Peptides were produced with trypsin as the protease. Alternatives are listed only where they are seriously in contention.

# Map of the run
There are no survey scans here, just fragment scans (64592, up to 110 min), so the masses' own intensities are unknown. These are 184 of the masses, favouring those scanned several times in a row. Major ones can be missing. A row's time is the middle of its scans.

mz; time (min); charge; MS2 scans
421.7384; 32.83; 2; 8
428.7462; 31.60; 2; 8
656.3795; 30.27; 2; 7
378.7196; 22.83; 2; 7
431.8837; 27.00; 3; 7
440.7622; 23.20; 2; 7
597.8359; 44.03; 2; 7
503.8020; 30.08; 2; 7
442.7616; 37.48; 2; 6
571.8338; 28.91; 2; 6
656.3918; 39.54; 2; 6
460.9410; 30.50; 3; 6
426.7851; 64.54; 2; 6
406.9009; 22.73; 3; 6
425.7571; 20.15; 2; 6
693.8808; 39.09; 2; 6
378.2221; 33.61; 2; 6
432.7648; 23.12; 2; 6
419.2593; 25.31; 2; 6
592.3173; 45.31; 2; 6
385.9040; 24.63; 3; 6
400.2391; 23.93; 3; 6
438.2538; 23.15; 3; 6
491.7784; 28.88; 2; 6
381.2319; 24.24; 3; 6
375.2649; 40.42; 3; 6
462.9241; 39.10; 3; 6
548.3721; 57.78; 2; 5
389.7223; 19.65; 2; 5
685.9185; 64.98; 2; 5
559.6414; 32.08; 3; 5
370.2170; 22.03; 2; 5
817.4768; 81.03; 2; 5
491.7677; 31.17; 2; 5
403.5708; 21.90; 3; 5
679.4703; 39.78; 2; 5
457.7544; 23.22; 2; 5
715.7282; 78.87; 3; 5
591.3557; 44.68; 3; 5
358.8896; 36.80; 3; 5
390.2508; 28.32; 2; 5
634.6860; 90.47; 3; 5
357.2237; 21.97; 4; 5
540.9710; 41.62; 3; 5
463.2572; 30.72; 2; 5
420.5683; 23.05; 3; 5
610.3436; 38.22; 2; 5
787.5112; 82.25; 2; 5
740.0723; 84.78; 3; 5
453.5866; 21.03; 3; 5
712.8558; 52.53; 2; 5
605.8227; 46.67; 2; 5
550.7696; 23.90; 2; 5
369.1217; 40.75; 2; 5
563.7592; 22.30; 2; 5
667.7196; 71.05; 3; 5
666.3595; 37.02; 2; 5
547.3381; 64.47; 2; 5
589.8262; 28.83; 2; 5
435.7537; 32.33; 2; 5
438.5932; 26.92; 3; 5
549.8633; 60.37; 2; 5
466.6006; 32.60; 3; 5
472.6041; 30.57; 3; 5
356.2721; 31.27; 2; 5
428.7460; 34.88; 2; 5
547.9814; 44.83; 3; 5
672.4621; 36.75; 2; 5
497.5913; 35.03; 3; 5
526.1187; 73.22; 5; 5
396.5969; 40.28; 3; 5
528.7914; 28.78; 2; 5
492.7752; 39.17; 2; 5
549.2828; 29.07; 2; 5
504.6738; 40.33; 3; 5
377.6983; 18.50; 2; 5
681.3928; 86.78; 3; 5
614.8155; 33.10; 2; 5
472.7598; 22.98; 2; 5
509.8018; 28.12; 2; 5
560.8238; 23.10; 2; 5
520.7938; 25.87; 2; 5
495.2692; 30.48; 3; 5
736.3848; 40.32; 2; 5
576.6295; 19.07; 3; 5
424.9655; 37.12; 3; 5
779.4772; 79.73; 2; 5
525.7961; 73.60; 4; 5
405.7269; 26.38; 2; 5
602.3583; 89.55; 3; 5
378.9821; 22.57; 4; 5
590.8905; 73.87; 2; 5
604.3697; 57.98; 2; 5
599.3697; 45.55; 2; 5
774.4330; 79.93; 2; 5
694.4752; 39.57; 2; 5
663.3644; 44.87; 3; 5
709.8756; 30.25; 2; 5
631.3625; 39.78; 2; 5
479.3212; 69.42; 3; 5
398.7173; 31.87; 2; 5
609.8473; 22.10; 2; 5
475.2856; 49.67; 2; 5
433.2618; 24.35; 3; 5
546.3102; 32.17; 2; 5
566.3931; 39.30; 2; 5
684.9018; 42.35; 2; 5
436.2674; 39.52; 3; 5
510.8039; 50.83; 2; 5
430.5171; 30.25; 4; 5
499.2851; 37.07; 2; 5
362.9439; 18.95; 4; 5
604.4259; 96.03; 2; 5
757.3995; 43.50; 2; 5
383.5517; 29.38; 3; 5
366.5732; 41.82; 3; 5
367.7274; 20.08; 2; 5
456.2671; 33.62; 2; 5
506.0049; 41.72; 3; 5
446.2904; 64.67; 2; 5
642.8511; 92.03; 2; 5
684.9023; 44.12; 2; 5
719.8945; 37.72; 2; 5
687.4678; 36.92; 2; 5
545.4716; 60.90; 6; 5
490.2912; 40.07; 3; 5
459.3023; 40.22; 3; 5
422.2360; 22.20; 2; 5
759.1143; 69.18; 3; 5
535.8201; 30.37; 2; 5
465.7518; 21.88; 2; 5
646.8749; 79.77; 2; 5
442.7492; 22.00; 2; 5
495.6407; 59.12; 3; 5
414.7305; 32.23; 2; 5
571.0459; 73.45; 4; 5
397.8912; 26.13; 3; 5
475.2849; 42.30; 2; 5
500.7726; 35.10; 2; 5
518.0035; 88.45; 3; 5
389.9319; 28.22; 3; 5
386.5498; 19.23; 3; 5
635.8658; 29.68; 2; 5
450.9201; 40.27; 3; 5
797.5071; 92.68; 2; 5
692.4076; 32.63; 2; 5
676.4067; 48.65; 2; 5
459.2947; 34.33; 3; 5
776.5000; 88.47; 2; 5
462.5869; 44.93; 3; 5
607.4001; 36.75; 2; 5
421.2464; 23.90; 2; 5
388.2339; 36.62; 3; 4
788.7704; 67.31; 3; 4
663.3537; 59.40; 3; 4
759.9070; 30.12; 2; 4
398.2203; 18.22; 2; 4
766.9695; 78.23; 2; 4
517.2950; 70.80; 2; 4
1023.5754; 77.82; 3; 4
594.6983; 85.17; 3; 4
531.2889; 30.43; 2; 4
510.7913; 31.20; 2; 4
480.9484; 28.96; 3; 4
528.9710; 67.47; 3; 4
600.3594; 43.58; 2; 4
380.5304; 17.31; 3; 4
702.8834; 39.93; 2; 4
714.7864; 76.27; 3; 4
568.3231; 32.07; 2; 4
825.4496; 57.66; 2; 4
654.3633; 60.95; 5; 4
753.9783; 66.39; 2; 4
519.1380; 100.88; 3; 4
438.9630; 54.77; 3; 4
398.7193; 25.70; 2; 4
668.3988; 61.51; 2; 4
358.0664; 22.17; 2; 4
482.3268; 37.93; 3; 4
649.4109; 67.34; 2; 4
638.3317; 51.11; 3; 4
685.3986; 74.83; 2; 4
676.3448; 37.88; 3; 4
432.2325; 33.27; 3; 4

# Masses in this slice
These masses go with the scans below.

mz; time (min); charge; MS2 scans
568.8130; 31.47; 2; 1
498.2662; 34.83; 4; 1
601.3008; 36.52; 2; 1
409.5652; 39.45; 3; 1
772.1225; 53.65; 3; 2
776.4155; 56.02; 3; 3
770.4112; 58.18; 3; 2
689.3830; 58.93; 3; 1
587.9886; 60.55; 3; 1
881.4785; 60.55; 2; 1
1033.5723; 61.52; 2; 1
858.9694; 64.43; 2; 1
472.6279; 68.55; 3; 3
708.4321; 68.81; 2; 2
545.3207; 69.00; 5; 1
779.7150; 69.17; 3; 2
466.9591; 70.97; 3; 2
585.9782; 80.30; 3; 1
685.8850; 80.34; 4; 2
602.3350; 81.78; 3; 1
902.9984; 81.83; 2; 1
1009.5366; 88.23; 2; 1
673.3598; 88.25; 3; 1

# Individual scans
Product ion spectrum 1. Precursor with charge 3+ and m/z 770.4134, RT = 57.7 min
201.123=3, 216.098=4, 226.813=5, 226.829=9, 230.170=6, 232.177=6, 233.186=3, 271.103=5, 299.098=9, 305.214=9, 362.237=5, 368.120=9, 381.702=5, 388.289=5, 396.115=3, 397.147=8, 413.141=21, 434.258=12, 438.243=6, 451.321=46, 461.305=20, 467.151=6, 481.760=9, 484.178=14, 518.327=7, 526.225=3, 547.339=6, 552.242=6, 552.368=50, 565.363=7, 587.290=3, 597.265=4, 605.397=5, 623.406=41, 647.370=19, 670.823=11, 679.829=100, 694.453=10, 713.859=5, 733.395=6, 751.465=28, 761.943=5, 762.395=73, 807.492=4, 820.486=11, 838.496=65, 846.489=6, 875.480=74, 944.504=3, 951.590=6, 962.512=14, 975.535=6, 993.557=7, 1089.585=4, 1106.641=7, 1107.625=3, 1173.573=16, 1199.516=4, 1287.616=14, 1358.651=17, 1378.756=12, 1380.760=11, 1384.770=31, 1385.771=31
Candidates, best first:
1. (+304.21)-GVGEDISD(-18.01)GGNAISGAATK(+304.21) (prob. 85%)
2. something else (prob. 15%)
Assigned peaks: {"451.32": "y1", "552.37": "y2", "623.41": "y3", "751.47": "y5", "838.50": "y6", "362.24": "b1", "461.31": "b2", "518.33": "b3", "647.37": "b4", "762.40": "b5", "875.48": "b6", "962.51": "b7", "1173.57": "b10", "1287.62": "b11", "1358.65": "b12", "605.40": "y3-H2O", "820.49": "y6-H2O", "944.50": "b7-H2O", "201.12": "int. IS", "216.10": "int. SGA", "299.10": "int. SD(-18.01)GG", "305.21": "cleaved tag"}

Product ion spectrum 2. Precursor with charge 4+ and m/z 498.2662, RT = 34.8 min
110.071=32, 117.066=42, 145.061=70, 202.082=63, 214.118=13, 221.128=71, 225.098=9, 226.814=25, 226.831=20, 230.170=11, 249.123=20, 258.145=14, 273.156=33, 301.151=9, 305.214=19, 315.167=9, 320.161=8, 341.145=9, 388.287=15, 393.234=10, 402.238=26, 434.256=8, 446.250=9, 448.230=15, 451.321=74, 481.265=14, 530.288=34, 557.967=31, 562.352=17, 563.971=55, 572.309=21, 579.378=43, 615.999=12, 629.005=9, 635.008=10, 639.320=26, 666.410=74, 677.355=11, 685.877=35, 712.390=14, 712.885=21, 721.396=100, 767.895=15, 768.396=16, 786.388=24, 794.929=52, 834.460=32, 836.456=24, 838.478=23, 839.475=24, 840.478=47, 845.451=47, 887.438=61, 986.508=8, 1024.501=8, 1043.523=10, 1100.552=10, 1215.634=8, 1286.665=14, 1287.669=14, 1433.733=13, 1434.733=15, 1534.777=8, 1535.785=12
Candidates, best first:
1. SGGVTFAARPQDHSQK(+304.21) (prob. 99%)
Assigned peaks: {"451.32": "y1", "579.38": "y2", "666.41": "y3", "402.24": "y4 2+", "572.31": "y7 2+", "685.88": "y9 2+", "721.40": "y10 2+", "481.27": "y10 3+", "794.93": "y11 2+", "530.29": "y11 3+", "845.45": "y12 2+", "563.97": "y12 3+", "616.00": "y14 3+", "635.01": "y15 3+", "145.06": "b2", "202.08": "b3", "301.15": "b4", "562.35": "y2-NH3", "393.23": "y4-H2O 2+", "712.39": "y10-H2O 2+", "712.89": "y10-NH3 2+", "117.07": "a2", "273.16": "a4", "214.12": "int. GGV", "221.13": "int. TF-CO", "225.10": "int. HS", "249.12": "int. TF", "258.15": "int. GVT", "315.17": "int. GGVT", "320.16": "int. TFA", "341.15": "int. PQD", "446.25": "int. FAAR", "110.07": "immonium H", "305.21": "cleaved tag"}

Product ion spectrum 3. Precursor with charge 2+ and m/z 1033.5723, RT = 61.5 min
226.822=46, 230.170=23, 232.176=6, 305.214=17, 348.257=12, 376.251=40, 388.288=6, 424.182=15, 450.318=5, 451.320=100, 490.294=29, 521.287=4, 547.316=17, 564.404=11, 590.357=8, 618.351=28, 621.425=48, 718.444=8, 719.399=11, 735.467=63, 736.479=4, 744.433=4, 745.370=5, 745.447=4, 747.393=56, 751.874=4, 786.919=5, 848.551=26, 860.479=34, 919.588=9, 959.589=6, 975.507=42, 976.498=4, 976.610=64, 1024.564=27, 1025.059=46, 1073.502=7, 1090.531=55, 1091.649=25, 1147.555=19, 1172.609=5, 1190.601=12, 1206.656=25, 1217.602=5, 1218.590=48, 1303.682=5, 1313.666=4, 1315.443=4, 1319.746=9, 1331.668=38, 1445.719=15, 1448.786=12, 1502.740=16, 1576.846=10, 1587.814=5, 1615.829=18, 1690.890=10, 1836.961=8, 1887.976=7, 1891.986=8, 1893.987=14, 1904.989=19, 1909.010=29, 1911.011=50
Candidates, best first:
1. (+304.21)-ANGAEIDDGAINGIK(+304.21) (prob. 99%)
Assigned peaks: {"451.32": "y1", "564.40": "y2", "621.43": "y3", "735.47": "y4", "848.55": "y5", "919.59": "y6", "976.61": "y7", "1206.66": "y9", "1319.75": "y10", "1448.79": "y11", "1576.85": "y13", "1690.89": "y14", "376.25": "b1", "490.29": "b2", "547.32": "b3", "618.35": "b4", "747.39": "b5", "860.48": "b6", "975.51": "b7", "1090.53": "b8", "1147.56": "b9", "1218.59": "b10", "1331.67": "b11", "1445.72": "b12", "1502.74": "b13", "1615.83": "b14", "718.44": "y4-NH3", "959.59": "y7-NH3", "1073.50": "b8-NH3", "1313.67": "b11-H2O", "348.26": "a1", "590.36": "a4", "719.40": "a5", "1190.60": "a10", "1303.68": "a11", "1024.56": "precursor-H2O 2+", "1025.06": "precursor-NH3 2+", "305.21": "cleaved tag"}

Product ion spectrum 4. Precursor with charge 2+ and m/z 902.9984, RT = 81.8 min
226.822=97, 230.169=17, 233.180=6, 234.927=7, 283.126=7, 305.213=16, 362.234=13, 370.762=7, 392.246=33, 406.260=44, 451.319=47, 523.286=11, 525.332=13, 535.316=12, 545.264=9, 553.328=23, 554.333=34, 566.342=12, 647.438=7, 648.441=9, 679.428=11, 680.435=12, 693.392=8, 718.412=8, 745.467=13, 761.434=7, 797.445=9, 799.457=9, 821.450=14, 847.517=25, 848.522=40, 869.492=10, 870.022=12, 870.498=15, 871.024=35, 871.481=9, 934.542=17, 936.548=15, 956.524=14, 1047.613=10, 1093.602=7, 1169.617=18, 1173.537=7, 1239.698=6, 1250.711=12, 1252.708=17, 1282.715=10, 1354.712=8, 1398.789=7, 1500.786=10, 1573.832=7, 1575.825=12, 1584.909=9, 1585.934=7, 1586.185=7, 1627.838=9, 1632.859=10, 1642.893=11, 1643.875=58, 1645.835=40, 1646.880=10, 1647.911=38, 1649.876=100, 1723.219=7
Candidates, best first:
1. (+304.21)-SMIGQLLNVGPSER (prob. 90%)
Assigned peaks: {"545.26": "y5", "1169.62": "y11", "1282.72": "y12", "392.25": "b1", "523.29": "b2", "693.39": "b4", "821.45": "b5", "934.54": "b6", "1047.61": "b7", "305.21": "cleaved tag"}

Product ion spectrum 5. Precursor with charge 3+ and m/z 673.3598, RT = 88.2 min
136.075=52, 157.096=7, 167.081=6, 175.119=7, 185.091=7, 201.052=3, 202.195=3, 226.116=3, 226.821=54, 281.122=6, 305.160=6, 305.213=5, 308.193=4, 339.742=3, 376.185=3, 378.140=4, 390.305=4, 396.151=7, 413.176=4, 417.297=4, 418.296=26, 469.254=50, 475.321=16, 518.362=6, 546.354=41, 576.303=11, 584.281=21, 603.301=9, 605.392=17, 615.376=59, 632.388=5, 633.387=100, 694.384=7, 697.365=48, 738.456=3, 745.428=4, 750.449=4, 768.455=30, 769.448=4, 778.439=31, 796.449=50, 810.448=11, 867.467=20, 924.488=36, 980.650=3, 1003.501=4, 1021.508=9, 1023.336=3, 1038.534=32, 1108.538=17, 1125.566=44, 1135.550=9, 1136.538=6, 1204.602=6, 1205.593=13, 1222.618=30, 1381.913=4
Candidates, best first:
1. (+304.21)-LGASYPSNGGIIDFFR (prob. 99%)
Assigned peaks: {"175.12": "y1", "469.25": "y3", "584.28": "y4", "697.37": "y5", "810.45": "y6", "867.47": "y7", "924.49": "y8", "1038.53": "y9", "1125.57": "y10", "1222.62": "y11", "418.30": "b1", "475.32": "b2", "546.35": "b3", "633.39": "b4", "796.45": "b5", "305.16": "y2-NH3", "1021.51": "y9-NH3", "1108.54": "y10-NH3", "1204.60": "y11-H2O", "1205.59": "y11-NH3", "603.30": "y11-NH3 2+", "615.38": "b4-H2O", "778.44": "b5-H2O", "390.31": "a1", "518.36": "a3", "605.39": "a4", "768.46": "a5", "157.10": "int. PS-CO", "167.08": "int. PS-H2O", "185.09": "int. PS", "376.19": "int. IDF", "413.18": "int. PSNGG", "136.08": "immonium Y", "305.21": "cleaved tag"}

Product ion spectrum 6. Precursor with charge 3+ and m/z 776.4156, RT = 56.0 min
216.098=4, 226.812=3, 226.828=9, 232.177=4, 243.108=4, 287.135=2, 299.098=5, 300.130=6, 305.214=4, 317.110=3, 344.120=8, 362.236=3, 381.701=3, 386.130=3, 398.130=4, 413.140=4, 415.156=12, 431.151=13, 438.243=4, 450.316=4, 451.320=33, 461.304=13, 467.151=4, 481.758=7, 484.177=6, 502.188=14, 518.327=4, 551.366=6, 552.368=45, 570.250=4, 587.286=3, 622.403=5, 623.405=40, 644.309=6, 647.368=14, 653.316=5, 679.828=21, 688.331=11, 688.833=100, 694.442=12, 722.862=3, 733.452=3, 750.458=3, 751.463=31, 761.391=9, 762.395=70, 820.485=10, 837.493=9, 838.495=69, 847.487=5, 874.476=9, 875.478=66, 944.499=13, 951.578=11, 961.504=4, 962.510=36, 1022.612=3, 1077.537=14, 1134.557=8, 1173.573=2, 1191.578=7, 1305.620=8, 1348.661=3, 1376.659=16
Compared with scan 1, this peptide measures about 18.01 Da heavier. Recurring here: scan 1's b5, b6, b7, y1, y2, y3, y5 and y6. Shifted by that mass: that scan's b10 to 1191.58, b11 to 1305.62, b12 to 1376.66.
Candidates, best first:
1. (+304.21)-GVGEDISDGGNAISGAATK(+304.21) (prob. 99%)
Assigned peaks: {"451.32": "y1", "552.37": "y2", "623.41": "y3", "694.44": "y4", "751.46": "y5", "838.50": "y6", "951.58": "y7", "1022.61": "y8", "362.24": "b1", "461.30": "b2", "518.33": "b3", "647.37": "b4", "762.40": "b5", "875.48": "b6", "962.51": "b7", "1077.54": "b8", "1134.56": "b9", "1191.58": "b10", "1305.62": "b11", "1376.66": "b12", "733.45": "y5-H2O", "820.49": "y6-H2O", "944.50": "b7-H2O", "1173.57": "b10-H2O", "847.49": "a6", "1348.66": "a12", "216.10": "int. SGA", "243.11": "int. GNA", "287.14": "int. SGAA", "300.13": "int. GGNA", "317.11": "int. SDGG", "344.12": "int. DGGN", "305.21": "cleaved tag"}

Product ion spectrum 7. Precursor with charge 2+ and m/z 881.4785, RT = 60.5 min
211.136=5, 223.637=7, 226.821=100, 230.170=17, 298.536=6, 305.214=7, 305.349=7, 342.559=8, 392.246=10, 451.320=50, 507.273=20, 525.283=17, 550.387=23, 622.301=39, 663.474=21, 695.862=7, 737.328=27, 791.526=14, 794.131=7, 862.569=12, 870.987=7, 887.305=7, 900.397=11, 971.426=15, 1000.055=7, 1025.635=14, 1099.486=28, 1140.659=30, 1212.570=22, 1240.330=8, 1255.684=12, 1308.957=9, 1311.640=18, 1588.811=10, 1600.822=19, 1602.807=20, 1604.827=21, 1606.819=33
Candidates, best first:
1. (+304.21)-SDN(+0.98)DYAQLVK(+304.21) (prob. 99%)
Assigned peaks: {"451.32": "y1", "550.39": "y2", "663.47": "y3", "791.53": "y4", "862.57": "y5", "1025.64": "y6", "1140.66": "y7", "1255.68": "y8", "392.25": "b1", "507.27": "b2", "622.30": "b3", "737.33": "b4", "900.40": "b5", "971.43": "b6", "1099.49": "b7", "1212.57": "b8", "1311.64": "b9", "305.21": "cleaved tag"}

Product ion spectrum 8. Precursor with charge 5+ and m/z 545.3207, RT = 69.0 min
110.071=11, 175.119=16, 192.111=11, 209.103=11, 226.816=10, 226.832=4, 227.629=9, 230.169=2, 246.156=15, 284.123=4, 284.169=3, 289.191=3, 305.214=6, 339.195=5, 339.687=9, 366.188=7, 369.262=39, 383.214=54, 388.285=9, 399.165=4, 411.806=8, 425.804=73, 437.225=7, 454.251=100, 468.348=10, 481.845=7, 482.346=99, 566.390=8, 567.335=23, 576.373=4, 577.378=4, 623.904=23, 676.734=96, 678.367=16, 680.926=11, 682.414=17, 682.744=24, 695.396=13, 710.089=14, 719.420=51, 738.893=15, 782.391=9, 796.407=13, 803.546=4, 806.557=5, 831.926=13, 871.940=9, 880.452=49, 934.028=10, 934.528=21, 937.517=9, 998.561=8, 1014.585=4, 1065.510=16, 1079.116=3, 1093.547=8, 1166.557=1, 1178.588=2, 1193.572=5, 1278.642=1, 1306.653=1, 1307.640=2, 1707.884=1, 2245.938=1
Candidates, best first:
1. (+304.21)-K(+304.21)ILPADNLRPWDQIAHAR (prob. 99%)
Assigned peaks: {"175.12": "y1", "246.16": "y2", "383.21": "y3", "192.11": "y3 2+", "454.25": "y4", "227.63": "y4 2+", "567.34": "y5", "284.17": "y5 2+", "695.40": "y6", "1093.55": "y9", "738.89": "y12 2+", "796.41": "y13 2+", "831.93": "y14 2+", "880.45": "y15 2+", "369.26": "b1 2+", "425.80": "b2 2+", "482.35": "b3 2+", "566.39": "b5 2+", "623.90": "b6 2+", "680.93": "b7 2+", "676.73": "b12 3+", "719.42": "b13 3+", "366.19": "y3-NH3", "437.23": "y4-NH3", "678.37": "y6-NH3", "339.69": "y6-NH3 2+", "871.94": "y15-NH3 2+", "209.10": "int. AH", "284.12": "int. PAD", "399.17": "int. PWD", "110.07": "immonium H", "305.21": "cleaved tag"}

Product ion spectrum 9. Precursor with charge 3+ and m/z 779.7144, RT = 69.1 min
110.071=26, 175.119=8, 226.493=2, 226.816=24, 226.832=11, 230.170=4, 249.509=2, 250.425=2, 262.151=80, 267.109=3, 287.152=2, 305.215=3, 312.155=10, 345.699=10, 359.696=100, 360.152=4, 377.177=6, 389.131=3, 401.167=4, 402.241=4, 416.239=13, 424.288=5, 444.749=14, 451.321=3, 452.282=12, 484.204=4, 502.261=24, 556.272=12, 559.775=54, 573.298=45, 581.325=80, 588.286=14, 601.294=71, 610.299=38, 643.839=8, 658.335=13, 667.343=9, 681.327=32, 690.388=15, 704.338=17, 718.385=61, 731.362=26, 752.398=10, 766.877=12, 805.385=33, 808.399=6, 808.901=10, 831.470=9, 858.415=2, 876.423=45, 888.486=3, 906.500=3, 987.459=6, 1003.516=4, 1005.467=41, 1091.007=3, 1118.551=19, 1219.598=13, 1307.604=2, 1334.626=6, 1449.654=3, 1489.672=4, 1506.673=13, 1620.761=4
Candidates, best first:
1. (+304.21)-FEHIGDDTLEATMPVDSR (prob. 99%)
Assigned peaks: {"175.12": "y1", "262.15": "y2", "377.18": "y3", "573.30": "y5", "287.15": "y5 2+", "704.34": "y6", "805.39": "y7", "876.42": "y8", "1005.47": "y9", "1334.63": "y12", "1449.65": "y13", "1506.67": "y14", "452.28": "b1", "581.33": "b2", "718.39": "b3", "359.70": "b3 2+", "831.47": "b4", "416.24": "b4 2+", "888.49": "b5", "444.75": "b5 2+", "1003.52": "b6", "502.26": "b6 2+", "1118.55": "b7", "559.78": "b7 2+", "1219.60": "b8", "610.30": "b8 2+", "731.36": "b10 2+", "766.88": "b11 2+", "360.15": "y3-NH3", "556.27": "y5-NH3", "858.42": "y8-H2O", "987.46": "y9-H2O", "601.29": "b8-H2O 2+", "808.40": "b12-H2O 2+", "424.29": "a1", "690.39": "a3", "267.11": "int. EH", "312.16": "int. PVD", "389.13": "int. GDDT", "401.17": "int. IGDD", "110.07": "immonium H", "305.22": "cleaved tag", "808.90": "b12-H2O 2+ M+1"}

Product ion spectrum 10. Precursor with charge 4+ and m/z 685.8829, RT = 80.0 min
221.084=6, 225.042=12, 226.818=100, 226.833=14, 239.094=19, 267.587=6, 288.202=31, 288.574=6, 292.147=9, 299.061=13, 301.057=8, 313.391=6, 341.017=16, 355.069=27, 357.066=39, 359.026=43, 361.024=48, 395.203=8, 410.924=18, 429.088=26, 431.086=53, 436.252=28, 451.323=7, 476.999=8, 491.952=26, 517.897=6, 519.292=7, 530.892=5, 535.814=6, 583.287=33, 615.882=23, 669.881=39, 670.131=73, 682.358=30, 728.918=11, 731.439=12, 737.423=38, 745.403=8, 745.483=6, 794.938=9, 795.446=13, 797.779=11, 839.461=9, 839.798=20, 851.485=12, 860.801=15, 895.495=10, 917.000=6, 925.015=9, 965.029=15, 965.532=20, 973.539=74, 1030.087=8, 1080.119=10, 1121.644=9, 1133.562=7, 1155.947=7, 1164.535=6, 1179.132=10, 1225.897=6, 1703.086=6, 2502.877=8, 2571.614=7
Candidates, best first:
1. (+304.21)-MM(+15.99)VLPFLDAGDK(+304.21)RPQELR (prob. 95%)
Assigned peaks: {"288.20": "y2", "615.88": "y7 2+", "410.92": "y7 3+", "737.42": "y10 2+", "491.95": "y10 3+", "794.94": "y11 2+", "851.49": "y12 2+", "925.02": "y13 2+", "973.54": "y14 2+", "1030.09": "y15 2+", "436.25": "b1", "583.29": "b2", "682.36": "b3", "795.45": "b4", "728.92": "y10-NH3 2+", "965.03": "y14-NH3 2+", "519.29": "b2-CH4SO", "731.44": "b4-CH4SO", "669.88": "precursor-CH4SO 4+", "670.13": "precursor-CH4SO 4+ M+1", "965.53": "y14-NH3 2+ M+1"}

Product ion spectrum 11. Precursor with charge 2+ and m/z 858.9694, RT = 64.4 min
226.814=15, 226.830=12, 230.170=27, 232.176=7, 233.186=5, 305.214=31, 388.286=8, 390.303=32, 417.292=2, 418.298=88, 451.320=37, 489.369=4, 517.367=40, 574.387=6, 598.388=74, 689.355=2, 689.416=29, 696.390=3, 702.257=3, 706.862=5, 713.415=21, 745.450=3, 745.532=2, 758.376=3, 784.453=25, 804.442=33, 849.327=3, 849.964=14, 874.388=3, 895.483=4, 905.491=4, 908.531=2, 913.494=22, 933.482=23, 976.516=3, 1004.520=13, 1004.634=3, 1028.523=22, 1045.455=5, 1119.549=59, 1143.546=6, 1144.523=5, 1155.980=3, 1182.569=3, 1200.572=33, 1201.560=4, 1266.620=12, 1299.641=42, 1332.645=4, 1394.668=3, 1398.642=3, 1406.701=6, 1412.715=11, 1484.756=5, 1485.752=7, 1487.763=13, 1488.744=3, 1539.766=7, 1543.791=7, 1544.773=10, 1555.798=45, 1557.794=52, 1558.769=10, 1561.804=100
Candidates, best first:
1. (+304.21)-IVGDDEADFK(+304.21) (prob. 99%)
Assigned peaks: {"451.32": "y1", "598.39": "y2", "713.42": "y3", "784.45": "y4", "913.49": "y5", "1028.52": "y6", "1143.55": "y7", "1200.57": "y8", "1299.64": "y9", "418.30": "b1", "517.37": "b2", "574.39": "b3", "689.42": "b4", "804.44": "b5", "933.48": "b6", "1004.52": "b7", "1119.55": "b8", "1266.62": "b9", "696.39": "y3-NH3", "895.48": "y5-H2O", "1182.57": "y8-H2O", "390.30": "a1", "489.37": "a2", "905.49": "a6", "849.96": "precursor-H2O 2+", "305.21": "cleaved tag"}

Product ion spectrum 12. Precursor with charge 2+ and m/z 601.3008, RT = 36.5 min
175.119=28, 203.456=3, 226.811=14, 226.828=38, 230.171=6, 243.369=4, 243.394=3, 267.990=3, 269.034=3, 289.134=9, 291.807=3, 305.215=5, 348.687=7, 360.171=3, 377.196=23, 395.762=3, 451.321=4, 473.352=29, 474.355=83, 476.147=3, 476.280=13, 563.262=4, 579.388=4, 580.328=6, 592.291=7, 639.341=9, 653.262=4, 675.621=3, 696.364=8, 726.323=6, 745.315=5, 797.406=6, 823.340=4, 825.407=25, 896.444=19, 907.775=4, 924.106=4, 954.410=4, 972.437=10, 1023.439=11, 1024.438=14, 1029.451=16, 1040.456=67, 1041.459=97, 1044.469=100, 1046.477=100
Candidates, best first:
1. (+304.21)-GNYGEAMR (prob. 99%)
Assigned peaks: {"175.12": "y1", "377.20": "y3", "563.26": "y5", "726.32": "y6", "476.28": "b2", "639.34": "b3", "696.36": "b4", "825.41": "b5", "896.44": "b6", "289.13": "y2-NH3", "360.17": "y3-NH3", "823.34": "y7-NH3", "592.29": "precursor-H2O 2+", "305.22": "cleaved tag"}

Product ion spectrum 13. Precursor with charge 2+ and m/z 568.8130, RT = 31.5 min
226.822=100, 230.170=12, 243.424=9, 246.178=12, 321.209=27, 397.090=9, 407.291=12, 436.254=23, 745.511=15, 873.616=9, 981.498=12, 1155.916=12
Candidates, best first: unidentified

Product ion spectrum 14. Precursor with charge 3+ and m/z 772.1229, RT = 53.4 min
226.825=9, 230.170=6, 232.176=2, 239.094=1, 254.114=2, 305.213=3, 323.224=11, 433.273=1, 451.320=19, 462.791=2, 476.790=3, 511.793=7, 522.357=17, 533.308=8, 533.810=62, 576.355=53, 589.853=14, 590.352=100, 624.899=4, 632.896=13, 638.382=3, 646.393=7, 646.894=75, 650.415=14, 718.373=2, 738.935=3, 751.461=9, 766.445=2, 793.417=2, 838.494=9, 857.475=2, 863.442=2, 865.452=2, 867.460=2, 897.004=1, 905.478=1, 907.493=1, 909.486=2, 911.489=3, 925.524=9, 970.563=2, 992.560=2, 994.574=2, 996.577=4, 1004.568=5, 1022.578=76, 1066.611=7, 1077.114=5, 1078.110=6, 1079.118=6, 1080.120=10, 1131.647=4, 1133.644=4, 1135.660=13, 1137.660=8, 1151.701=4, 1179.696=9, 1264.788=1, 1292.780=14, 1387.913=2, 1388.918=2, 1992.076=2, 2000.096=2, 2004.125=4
Candidates, best first: none found

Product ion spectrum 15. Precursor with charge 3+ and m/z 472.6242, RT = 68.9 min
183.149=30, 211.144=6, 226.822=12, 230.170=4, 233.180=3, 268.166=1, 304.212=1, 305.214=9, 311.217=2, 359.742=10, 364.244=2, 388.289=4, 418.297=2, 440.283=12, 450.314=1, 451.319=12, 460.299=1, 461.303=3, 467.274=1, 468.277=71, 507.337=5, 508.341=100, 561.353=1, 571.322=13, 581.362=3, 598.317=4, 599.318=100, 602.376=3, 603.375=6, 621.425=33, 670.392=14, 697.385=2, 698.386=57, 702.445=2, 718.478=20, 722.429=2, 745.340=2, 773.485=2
Candidates, best first:
1. (+304.21)-YMVPIGK(+304.21) (prob. 99%)
Assigned peaks: {"451.32": "y1", "508.34": "y2", "621.43": "y3", "311.22": "y3 2+", "718.48": "y4", "359.74": "y4 2+", "468.28": "b1", "599.32": "b2", "698.39": "b3", "440.28": "a1", "571.32": "a2", "670.39": "a3", "183.15": "int. PI-CO", "211.14": "int. PI", "268.17": "int. PIG", "305.21": "cleaved tag"}

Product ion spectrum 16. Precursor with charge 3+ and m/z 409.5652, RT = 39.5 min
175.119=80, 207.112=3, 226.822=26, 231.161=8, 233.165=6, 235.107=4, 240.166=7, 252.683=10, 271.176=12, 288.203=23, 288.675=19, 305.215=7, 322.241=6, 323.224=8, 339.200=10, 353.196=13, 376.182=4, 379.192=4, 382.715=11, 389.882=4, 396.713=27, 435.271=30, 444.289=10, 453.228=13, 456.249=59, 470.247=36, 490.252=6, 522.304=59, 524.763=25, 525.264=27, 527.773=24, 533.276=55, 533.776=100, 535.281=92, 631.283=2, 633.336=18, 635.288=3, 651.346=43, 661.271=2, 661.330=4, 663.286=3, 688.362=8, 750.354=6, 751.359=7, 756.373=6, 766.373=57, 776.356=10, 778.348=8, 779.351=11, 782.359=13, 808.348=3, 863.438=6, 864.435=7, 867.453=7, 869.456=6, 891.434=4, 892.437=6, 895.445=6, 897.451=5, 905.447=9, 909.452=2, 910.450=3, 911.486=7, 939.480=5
Candidates, best first:
1. (+304.21)-RDESFIR (prob. 99%)
Assigned peaks: {"175.12": "y1", "288.20": "y2", "435.27": "y3", "522.30": "y4", "651.35": "y5", "766.37": "y6", "231.16": "b1 2+", "288.68": "b2 2+", "353.20": "b3 2+", "396.71": "b4 2+", "939.48": "b5", "470.25": "b5 2+", "271.18": "y2-NH3", "633.34": "y5-H2O", "688.36": "b3-NH3", "911.49": "a5", "305.22": "cleaved tag"}

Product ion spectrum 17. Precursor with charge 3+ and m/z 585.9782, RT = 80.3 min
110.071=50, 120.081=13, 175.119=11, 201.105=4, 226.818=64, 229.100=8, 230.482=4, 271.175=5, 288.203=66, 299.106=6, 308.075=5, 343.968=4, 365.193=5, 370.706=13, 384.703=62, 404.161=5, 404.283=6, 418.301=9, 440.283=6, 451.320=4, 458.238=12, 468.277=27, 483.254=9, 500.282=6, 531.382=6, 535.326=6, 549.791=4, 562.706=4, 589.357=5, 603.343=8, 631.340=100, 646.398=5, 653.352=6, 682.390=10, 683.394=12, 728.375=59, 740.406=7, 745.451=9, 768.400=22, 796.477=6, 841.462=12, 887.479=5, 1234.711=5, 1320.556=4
Candidates, best first:
1. (+304.21)-YYHFIPMPDLR (prob. 99%)
Assigned peaks: {"175.12": "y1", "288.20": "y2", "500.28": "y4", "728.38": "y6", "841.46": "y7", "468.28": "b1", "631.34": "b2", "768.40": "b3", "384.70": "b3 2+", "458.24": "b4 2+", "271.18": "y2-NH3", "483.25": "y4-NH3", "440.28": "a1", "603.34": "a2", "740.41": "a3", "201.11": "int. PM-CO", "229.10": "int. PM", "110.07": "immonium H", "120.08": "immonium F"}

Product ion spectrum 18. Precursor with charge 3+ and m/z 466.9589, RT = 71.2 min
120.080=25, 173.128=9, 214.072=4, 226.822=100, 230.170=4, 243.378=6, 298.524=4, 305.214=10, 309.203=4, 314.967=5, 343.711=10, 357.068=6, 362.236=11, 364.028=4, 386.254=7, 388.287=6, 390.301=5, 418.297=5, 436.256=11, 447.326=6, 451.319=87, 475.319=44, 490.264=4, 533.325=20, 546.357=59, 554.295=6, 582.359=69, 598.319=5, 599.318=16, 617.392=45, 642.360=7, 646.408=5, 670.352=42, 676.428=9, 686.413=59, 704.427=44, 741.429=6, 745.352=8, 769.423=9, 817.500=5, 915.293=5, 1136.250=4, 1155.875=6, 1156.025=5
Candidates, best first:
1. (+304.21)-GLAASLMK(+304.21) (prob. 99%)
Assigned peaks: {"451.32": "y1", "582.36": "y2", "362.24": "b1", "475.32": "b2", "546.36": "b3", "617.39": "b4", "704.43": "b5", "817.50": "b6", "686.41": "b5-H2O", "447.33": "a2", "676.43": "a5", "305.21": "cleaved tag"}

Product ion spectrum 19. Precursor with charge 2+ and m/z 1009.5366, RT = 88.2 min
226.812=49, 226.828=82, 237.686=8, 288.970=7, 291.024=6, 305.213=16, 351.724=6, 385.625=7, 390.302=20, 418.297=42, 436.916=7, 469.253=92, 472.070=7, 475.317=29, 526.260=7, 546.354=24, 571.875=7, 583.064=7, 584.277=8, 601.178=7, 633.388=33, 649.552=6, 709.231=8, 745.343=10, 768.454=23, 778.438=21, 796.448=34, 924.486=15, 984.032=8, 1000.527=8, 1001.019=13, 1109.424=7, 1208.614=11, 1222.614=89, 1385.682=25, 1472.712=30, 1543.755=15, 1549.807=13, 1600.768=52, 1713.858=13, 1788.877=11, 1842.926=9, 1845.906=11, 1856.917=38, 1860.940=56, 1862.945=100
The same neutral mass as scan 5, in a different charge state and at about the same time. The peaks in common include scan 5's b2, b3, b4, b5, y3, y4, y8 and y11.
Candidates, best first:
1. (+304.21)-LGASYPSNGGIIDFFR (prob. 99%)
Assigned peaks: {"469.25": "y3", "584.28": "y4", "924.49": "y8", "1222.61": "y11", "1385.68": "y12", "1472.71": "y13", "1543.76": "y14", "1600.77": "y15", "418.30": "b1", "475.32": "b2", "546.35": "b3", "633.39": "b4", "796.45": "b5", "1208.61": "b10", "1549.81": "b13", "778.44": "b5-H2O", "390.30": "a1", "768.45": "a5", "1000.53": "precursor-H2O 2+", "1001.02": "precursor-NH3 2+", "526.26": "int. PSNGGI", "305.21": "cleaved tag"}

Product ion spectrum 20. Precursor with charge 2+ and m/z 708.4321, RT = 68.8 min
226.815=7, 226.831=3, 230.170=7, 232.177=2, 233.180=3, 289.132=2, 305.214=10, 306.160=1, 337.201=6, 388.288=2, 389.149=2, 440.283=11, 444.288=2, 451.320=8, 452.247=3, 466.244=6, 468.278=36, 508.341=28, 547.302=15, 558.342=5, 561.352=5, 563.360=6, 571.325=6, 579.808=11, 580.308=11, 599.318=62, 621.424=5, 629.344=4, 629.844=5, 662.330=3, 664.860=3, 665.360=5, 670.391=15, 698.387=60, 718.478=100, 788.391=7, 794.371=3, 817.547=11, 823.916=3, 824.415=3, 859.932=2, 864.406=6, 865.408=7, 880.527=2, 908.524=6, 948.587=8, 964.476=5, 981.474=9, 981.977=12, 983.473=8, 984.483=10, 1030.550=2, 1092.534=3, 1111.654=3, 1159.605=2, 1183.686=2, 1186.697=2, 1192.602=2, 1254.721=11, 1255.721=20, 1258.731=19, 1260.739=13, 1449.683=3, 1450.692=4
The same neutral mass as scan 15, at another charge and at about the same time. Shared peaks include that scan's b1, b2, b3, y1, y2, y3 and y4.
Candidates, best first:
1. (+304.21)-YMVPIGK(+304.21) (prob. 99%)
Assigned peaks: {"451.32": "y1", "508.34": "y2", "621.42": "y3", "718.48": "y4", "817.55": "y5", "948.59": "y6", "468.28": "b1", "599.32": "b2", "698.39": "b3", "908.52": "b5", "440.28": "a1", "571.33": "a2", "670.39": "a3", "880.53": "a5", "305.21": "cleaved tag"}
Probably co-isolated: (+304.21)-RPDEEVQVAMDAAVMR, 3+, precursor 707.70. Ions: y2 306.16, y5 547.30, y6 662.33, y8 864.41, b6 1030.55

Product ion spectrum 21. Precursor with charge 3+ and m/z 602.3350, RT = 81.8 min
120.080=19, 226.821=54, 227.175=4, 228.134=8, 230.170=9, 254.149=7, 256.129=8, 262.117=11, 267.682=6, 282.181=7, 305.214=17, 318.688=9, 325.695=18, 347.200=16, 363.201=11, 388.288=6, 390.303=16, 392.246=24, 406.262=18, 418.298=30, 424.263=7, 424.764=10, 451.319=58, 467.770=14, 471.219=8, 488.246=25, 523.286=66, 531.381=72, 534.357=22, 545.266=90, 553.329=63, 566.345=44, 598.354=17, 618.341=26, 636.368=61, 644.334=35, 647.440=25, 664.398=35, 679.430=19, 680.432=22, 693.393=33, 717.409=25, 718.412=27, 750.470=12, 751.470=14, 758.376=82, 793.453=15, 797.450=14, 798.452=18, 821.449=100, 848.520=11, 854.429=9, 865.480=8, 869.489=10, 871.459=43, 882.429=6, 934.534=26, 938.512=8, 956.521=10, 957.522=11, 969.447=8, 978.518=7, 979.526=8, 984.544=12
The same neutral mass as scan 4, in a different charge state and at about the same time. Shared peaks include that scan's b1, b2, b4, b5, b6 and y5.
Candidates, best first:
1. (+304.21)-SMIGQLLNVGPSER (prob. 99%)
Assigned peaks: {"488.25": "y4", "545.27": "y5", "644.33": "y6", "758.38": "y7", "871.46": "y8", "984.54": "y9", "392.25": "b1", "523.29": "b2", "636.37": "b3", "693.39": "b4", "821.45": "b5", "934.53": "b6", "471.22": "y4-NH3", "854.43": "y8-NH3", "793.45": "a5", "227.18": "int. LL", "228.13": "int. LN", "254.15": "int. VGP", "305.21": "cleaved tag"}

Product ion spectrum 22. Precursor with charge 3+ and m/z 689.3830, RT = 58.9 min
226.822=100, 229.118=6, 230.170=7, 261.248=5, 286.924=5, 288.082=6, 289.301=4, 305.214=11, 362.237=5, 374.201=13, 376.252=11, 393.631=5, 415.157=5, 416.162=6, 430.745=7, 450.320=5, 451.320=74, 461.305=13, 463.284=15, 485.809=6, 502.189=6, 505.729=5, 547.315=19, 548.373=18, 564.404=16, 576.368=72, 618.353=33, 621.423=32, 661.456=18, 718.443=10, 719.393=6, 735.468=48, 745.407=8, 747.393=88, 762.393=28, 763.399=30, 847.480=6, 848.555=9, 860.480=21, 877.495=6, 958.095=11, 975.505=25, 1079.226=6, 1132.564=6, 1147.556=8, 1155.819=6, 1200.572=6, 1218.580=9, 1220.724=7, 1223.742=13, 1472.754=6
Same neutral mass as scan 3, at another charge, but 3 min earlier. The peaks in common include that scan's b6, b7, b9, y1, y2, y3, y4 and y5.
Candidates, best first:
1. (+304.21)-ANGAEIDDGAINGIK(+304.21) (prob. 99%)
Assigned peaks: {"451.32": "y1", "564.40": "y2", "621.42": "y3", "735.47": "y4", "848.56": "y5", "376.25": "b1", "547.32": "b3", "618.35": "b4", "747.39": "b5", "860.48": "b6", "975.51": "b7", "1147.56": "b9", "718.44": "y4-NH3", "1200.57": "b10-H2O", "229.12": "int. ID", "288.08": "int. DDG", "305.21": "cleaved tag"}

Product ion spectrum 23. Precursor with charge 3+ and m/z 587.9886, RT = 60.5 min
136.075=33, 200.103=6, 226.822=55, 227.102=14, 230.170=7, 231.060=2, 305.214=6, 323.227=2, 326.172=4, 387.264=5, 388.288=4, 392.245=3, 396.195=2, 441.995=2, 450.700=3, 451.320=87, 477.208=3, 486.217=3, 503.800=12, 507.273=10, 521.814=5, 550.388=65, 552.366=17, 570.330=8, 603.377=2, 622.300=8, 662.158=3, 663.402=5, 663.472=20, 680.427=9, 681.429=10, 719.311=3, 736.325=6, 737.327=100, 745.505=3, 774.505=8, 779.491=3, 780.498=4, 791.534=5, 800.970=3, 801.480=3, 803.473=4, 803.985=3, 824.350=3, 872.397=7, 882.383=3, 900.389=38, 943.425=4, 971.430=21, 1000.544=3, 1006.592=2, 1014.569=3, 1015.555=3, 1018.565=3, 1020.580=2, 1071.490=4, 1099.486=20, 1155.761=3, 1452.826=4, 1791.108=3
Same neutral mass as scan 7, in a different charge state and at about the same time. The peaks in common include that scan's b4, b5, b6, b7, y1, y2, y3 and y4.
Candidates, best first:
1. (+304.21)-SDN(+0.98)DYAQLVK(+304.21) (prob. 99%)
Assigned peaks: {"451.32": "y1", "550.39": "y2", "663.47": "y3", "791.53": "y4", "392.25": "b1", "507.27": "b2", "622.30": "b3", "737.33": "b4", "900.39": "b5", "971.43": "b6", "1099.49": "b7", "774.51": "y4-NH3", "719.31": "b4-H2O", "882.38": "b5-H2O", "872.40": "a5", "1071.49": "a7", "200.10": "int. AQ", "231.06": "int. DN(+0.98)", "136.08": "immonium Y", "305.21": "cleaved tag"}

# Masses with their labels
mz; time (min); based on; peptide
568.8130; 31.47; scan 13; no label
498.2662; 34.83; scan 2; SGGVTFAARPQDHSQK(+304.21)
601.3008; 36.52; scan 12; (+304.21)-GNYGEAMR
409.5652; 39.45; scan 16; (+304.21)-RDESFIR
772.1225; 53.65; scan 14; no label
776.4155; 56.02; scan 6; (+304.21)-GVGEDISDGGNAISGAATK(+304.21)
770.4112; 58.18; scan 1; (+304.21)-GVGEDISD(-18.01)GGNAISGAATK(+304.21)
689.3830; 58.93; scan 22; (+304.21)-ANGAEIDDGAINGIK(+304.21)
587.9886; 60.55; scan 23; (+304.21)-SDN(+0.98)DYAQLVK(+304.21)
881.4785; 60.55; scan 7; (+304.21)-SDN(+0.98)DYAQLVK(+304.21)
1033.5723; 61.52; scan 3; (+304.21)-ANGAEIDDGAINGIK(+304.21)
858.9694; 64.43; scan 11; (+304.21)-IVGDDEADFK(+304.21)
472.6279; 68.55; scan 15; (+304.21)-YMVPIGK(+304.21)
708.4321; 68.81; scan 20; (+304.21)-YMVPIGK(+304.21)
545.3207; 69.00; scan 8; (+304.21)-K(+304.21)ILPADNLRPWDQIAHAR
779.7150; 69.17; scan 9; (+304.21)-FEHIGDDTLEATMPVDSR
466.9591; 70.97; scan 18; (+304.21)-GLAASLMK(+304.21)
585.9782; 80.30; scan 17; (+304.21)-YYHFIPMPDLR
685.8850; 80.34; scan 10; (+304.21)-MM(+15.99)VLPFLDAGDK(+304.21)RPQELR
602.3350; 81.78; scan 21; (+304.21)-SMIGQLLNVGPSER
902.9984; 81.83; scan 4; (+304.21)-SMIGQLLNVGPSER
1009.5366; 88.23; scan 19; (+304.21)-LGASYPSNGGIIDFFR
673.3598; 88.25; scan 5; (+304.21)-LGASYPSNGGIIDFFR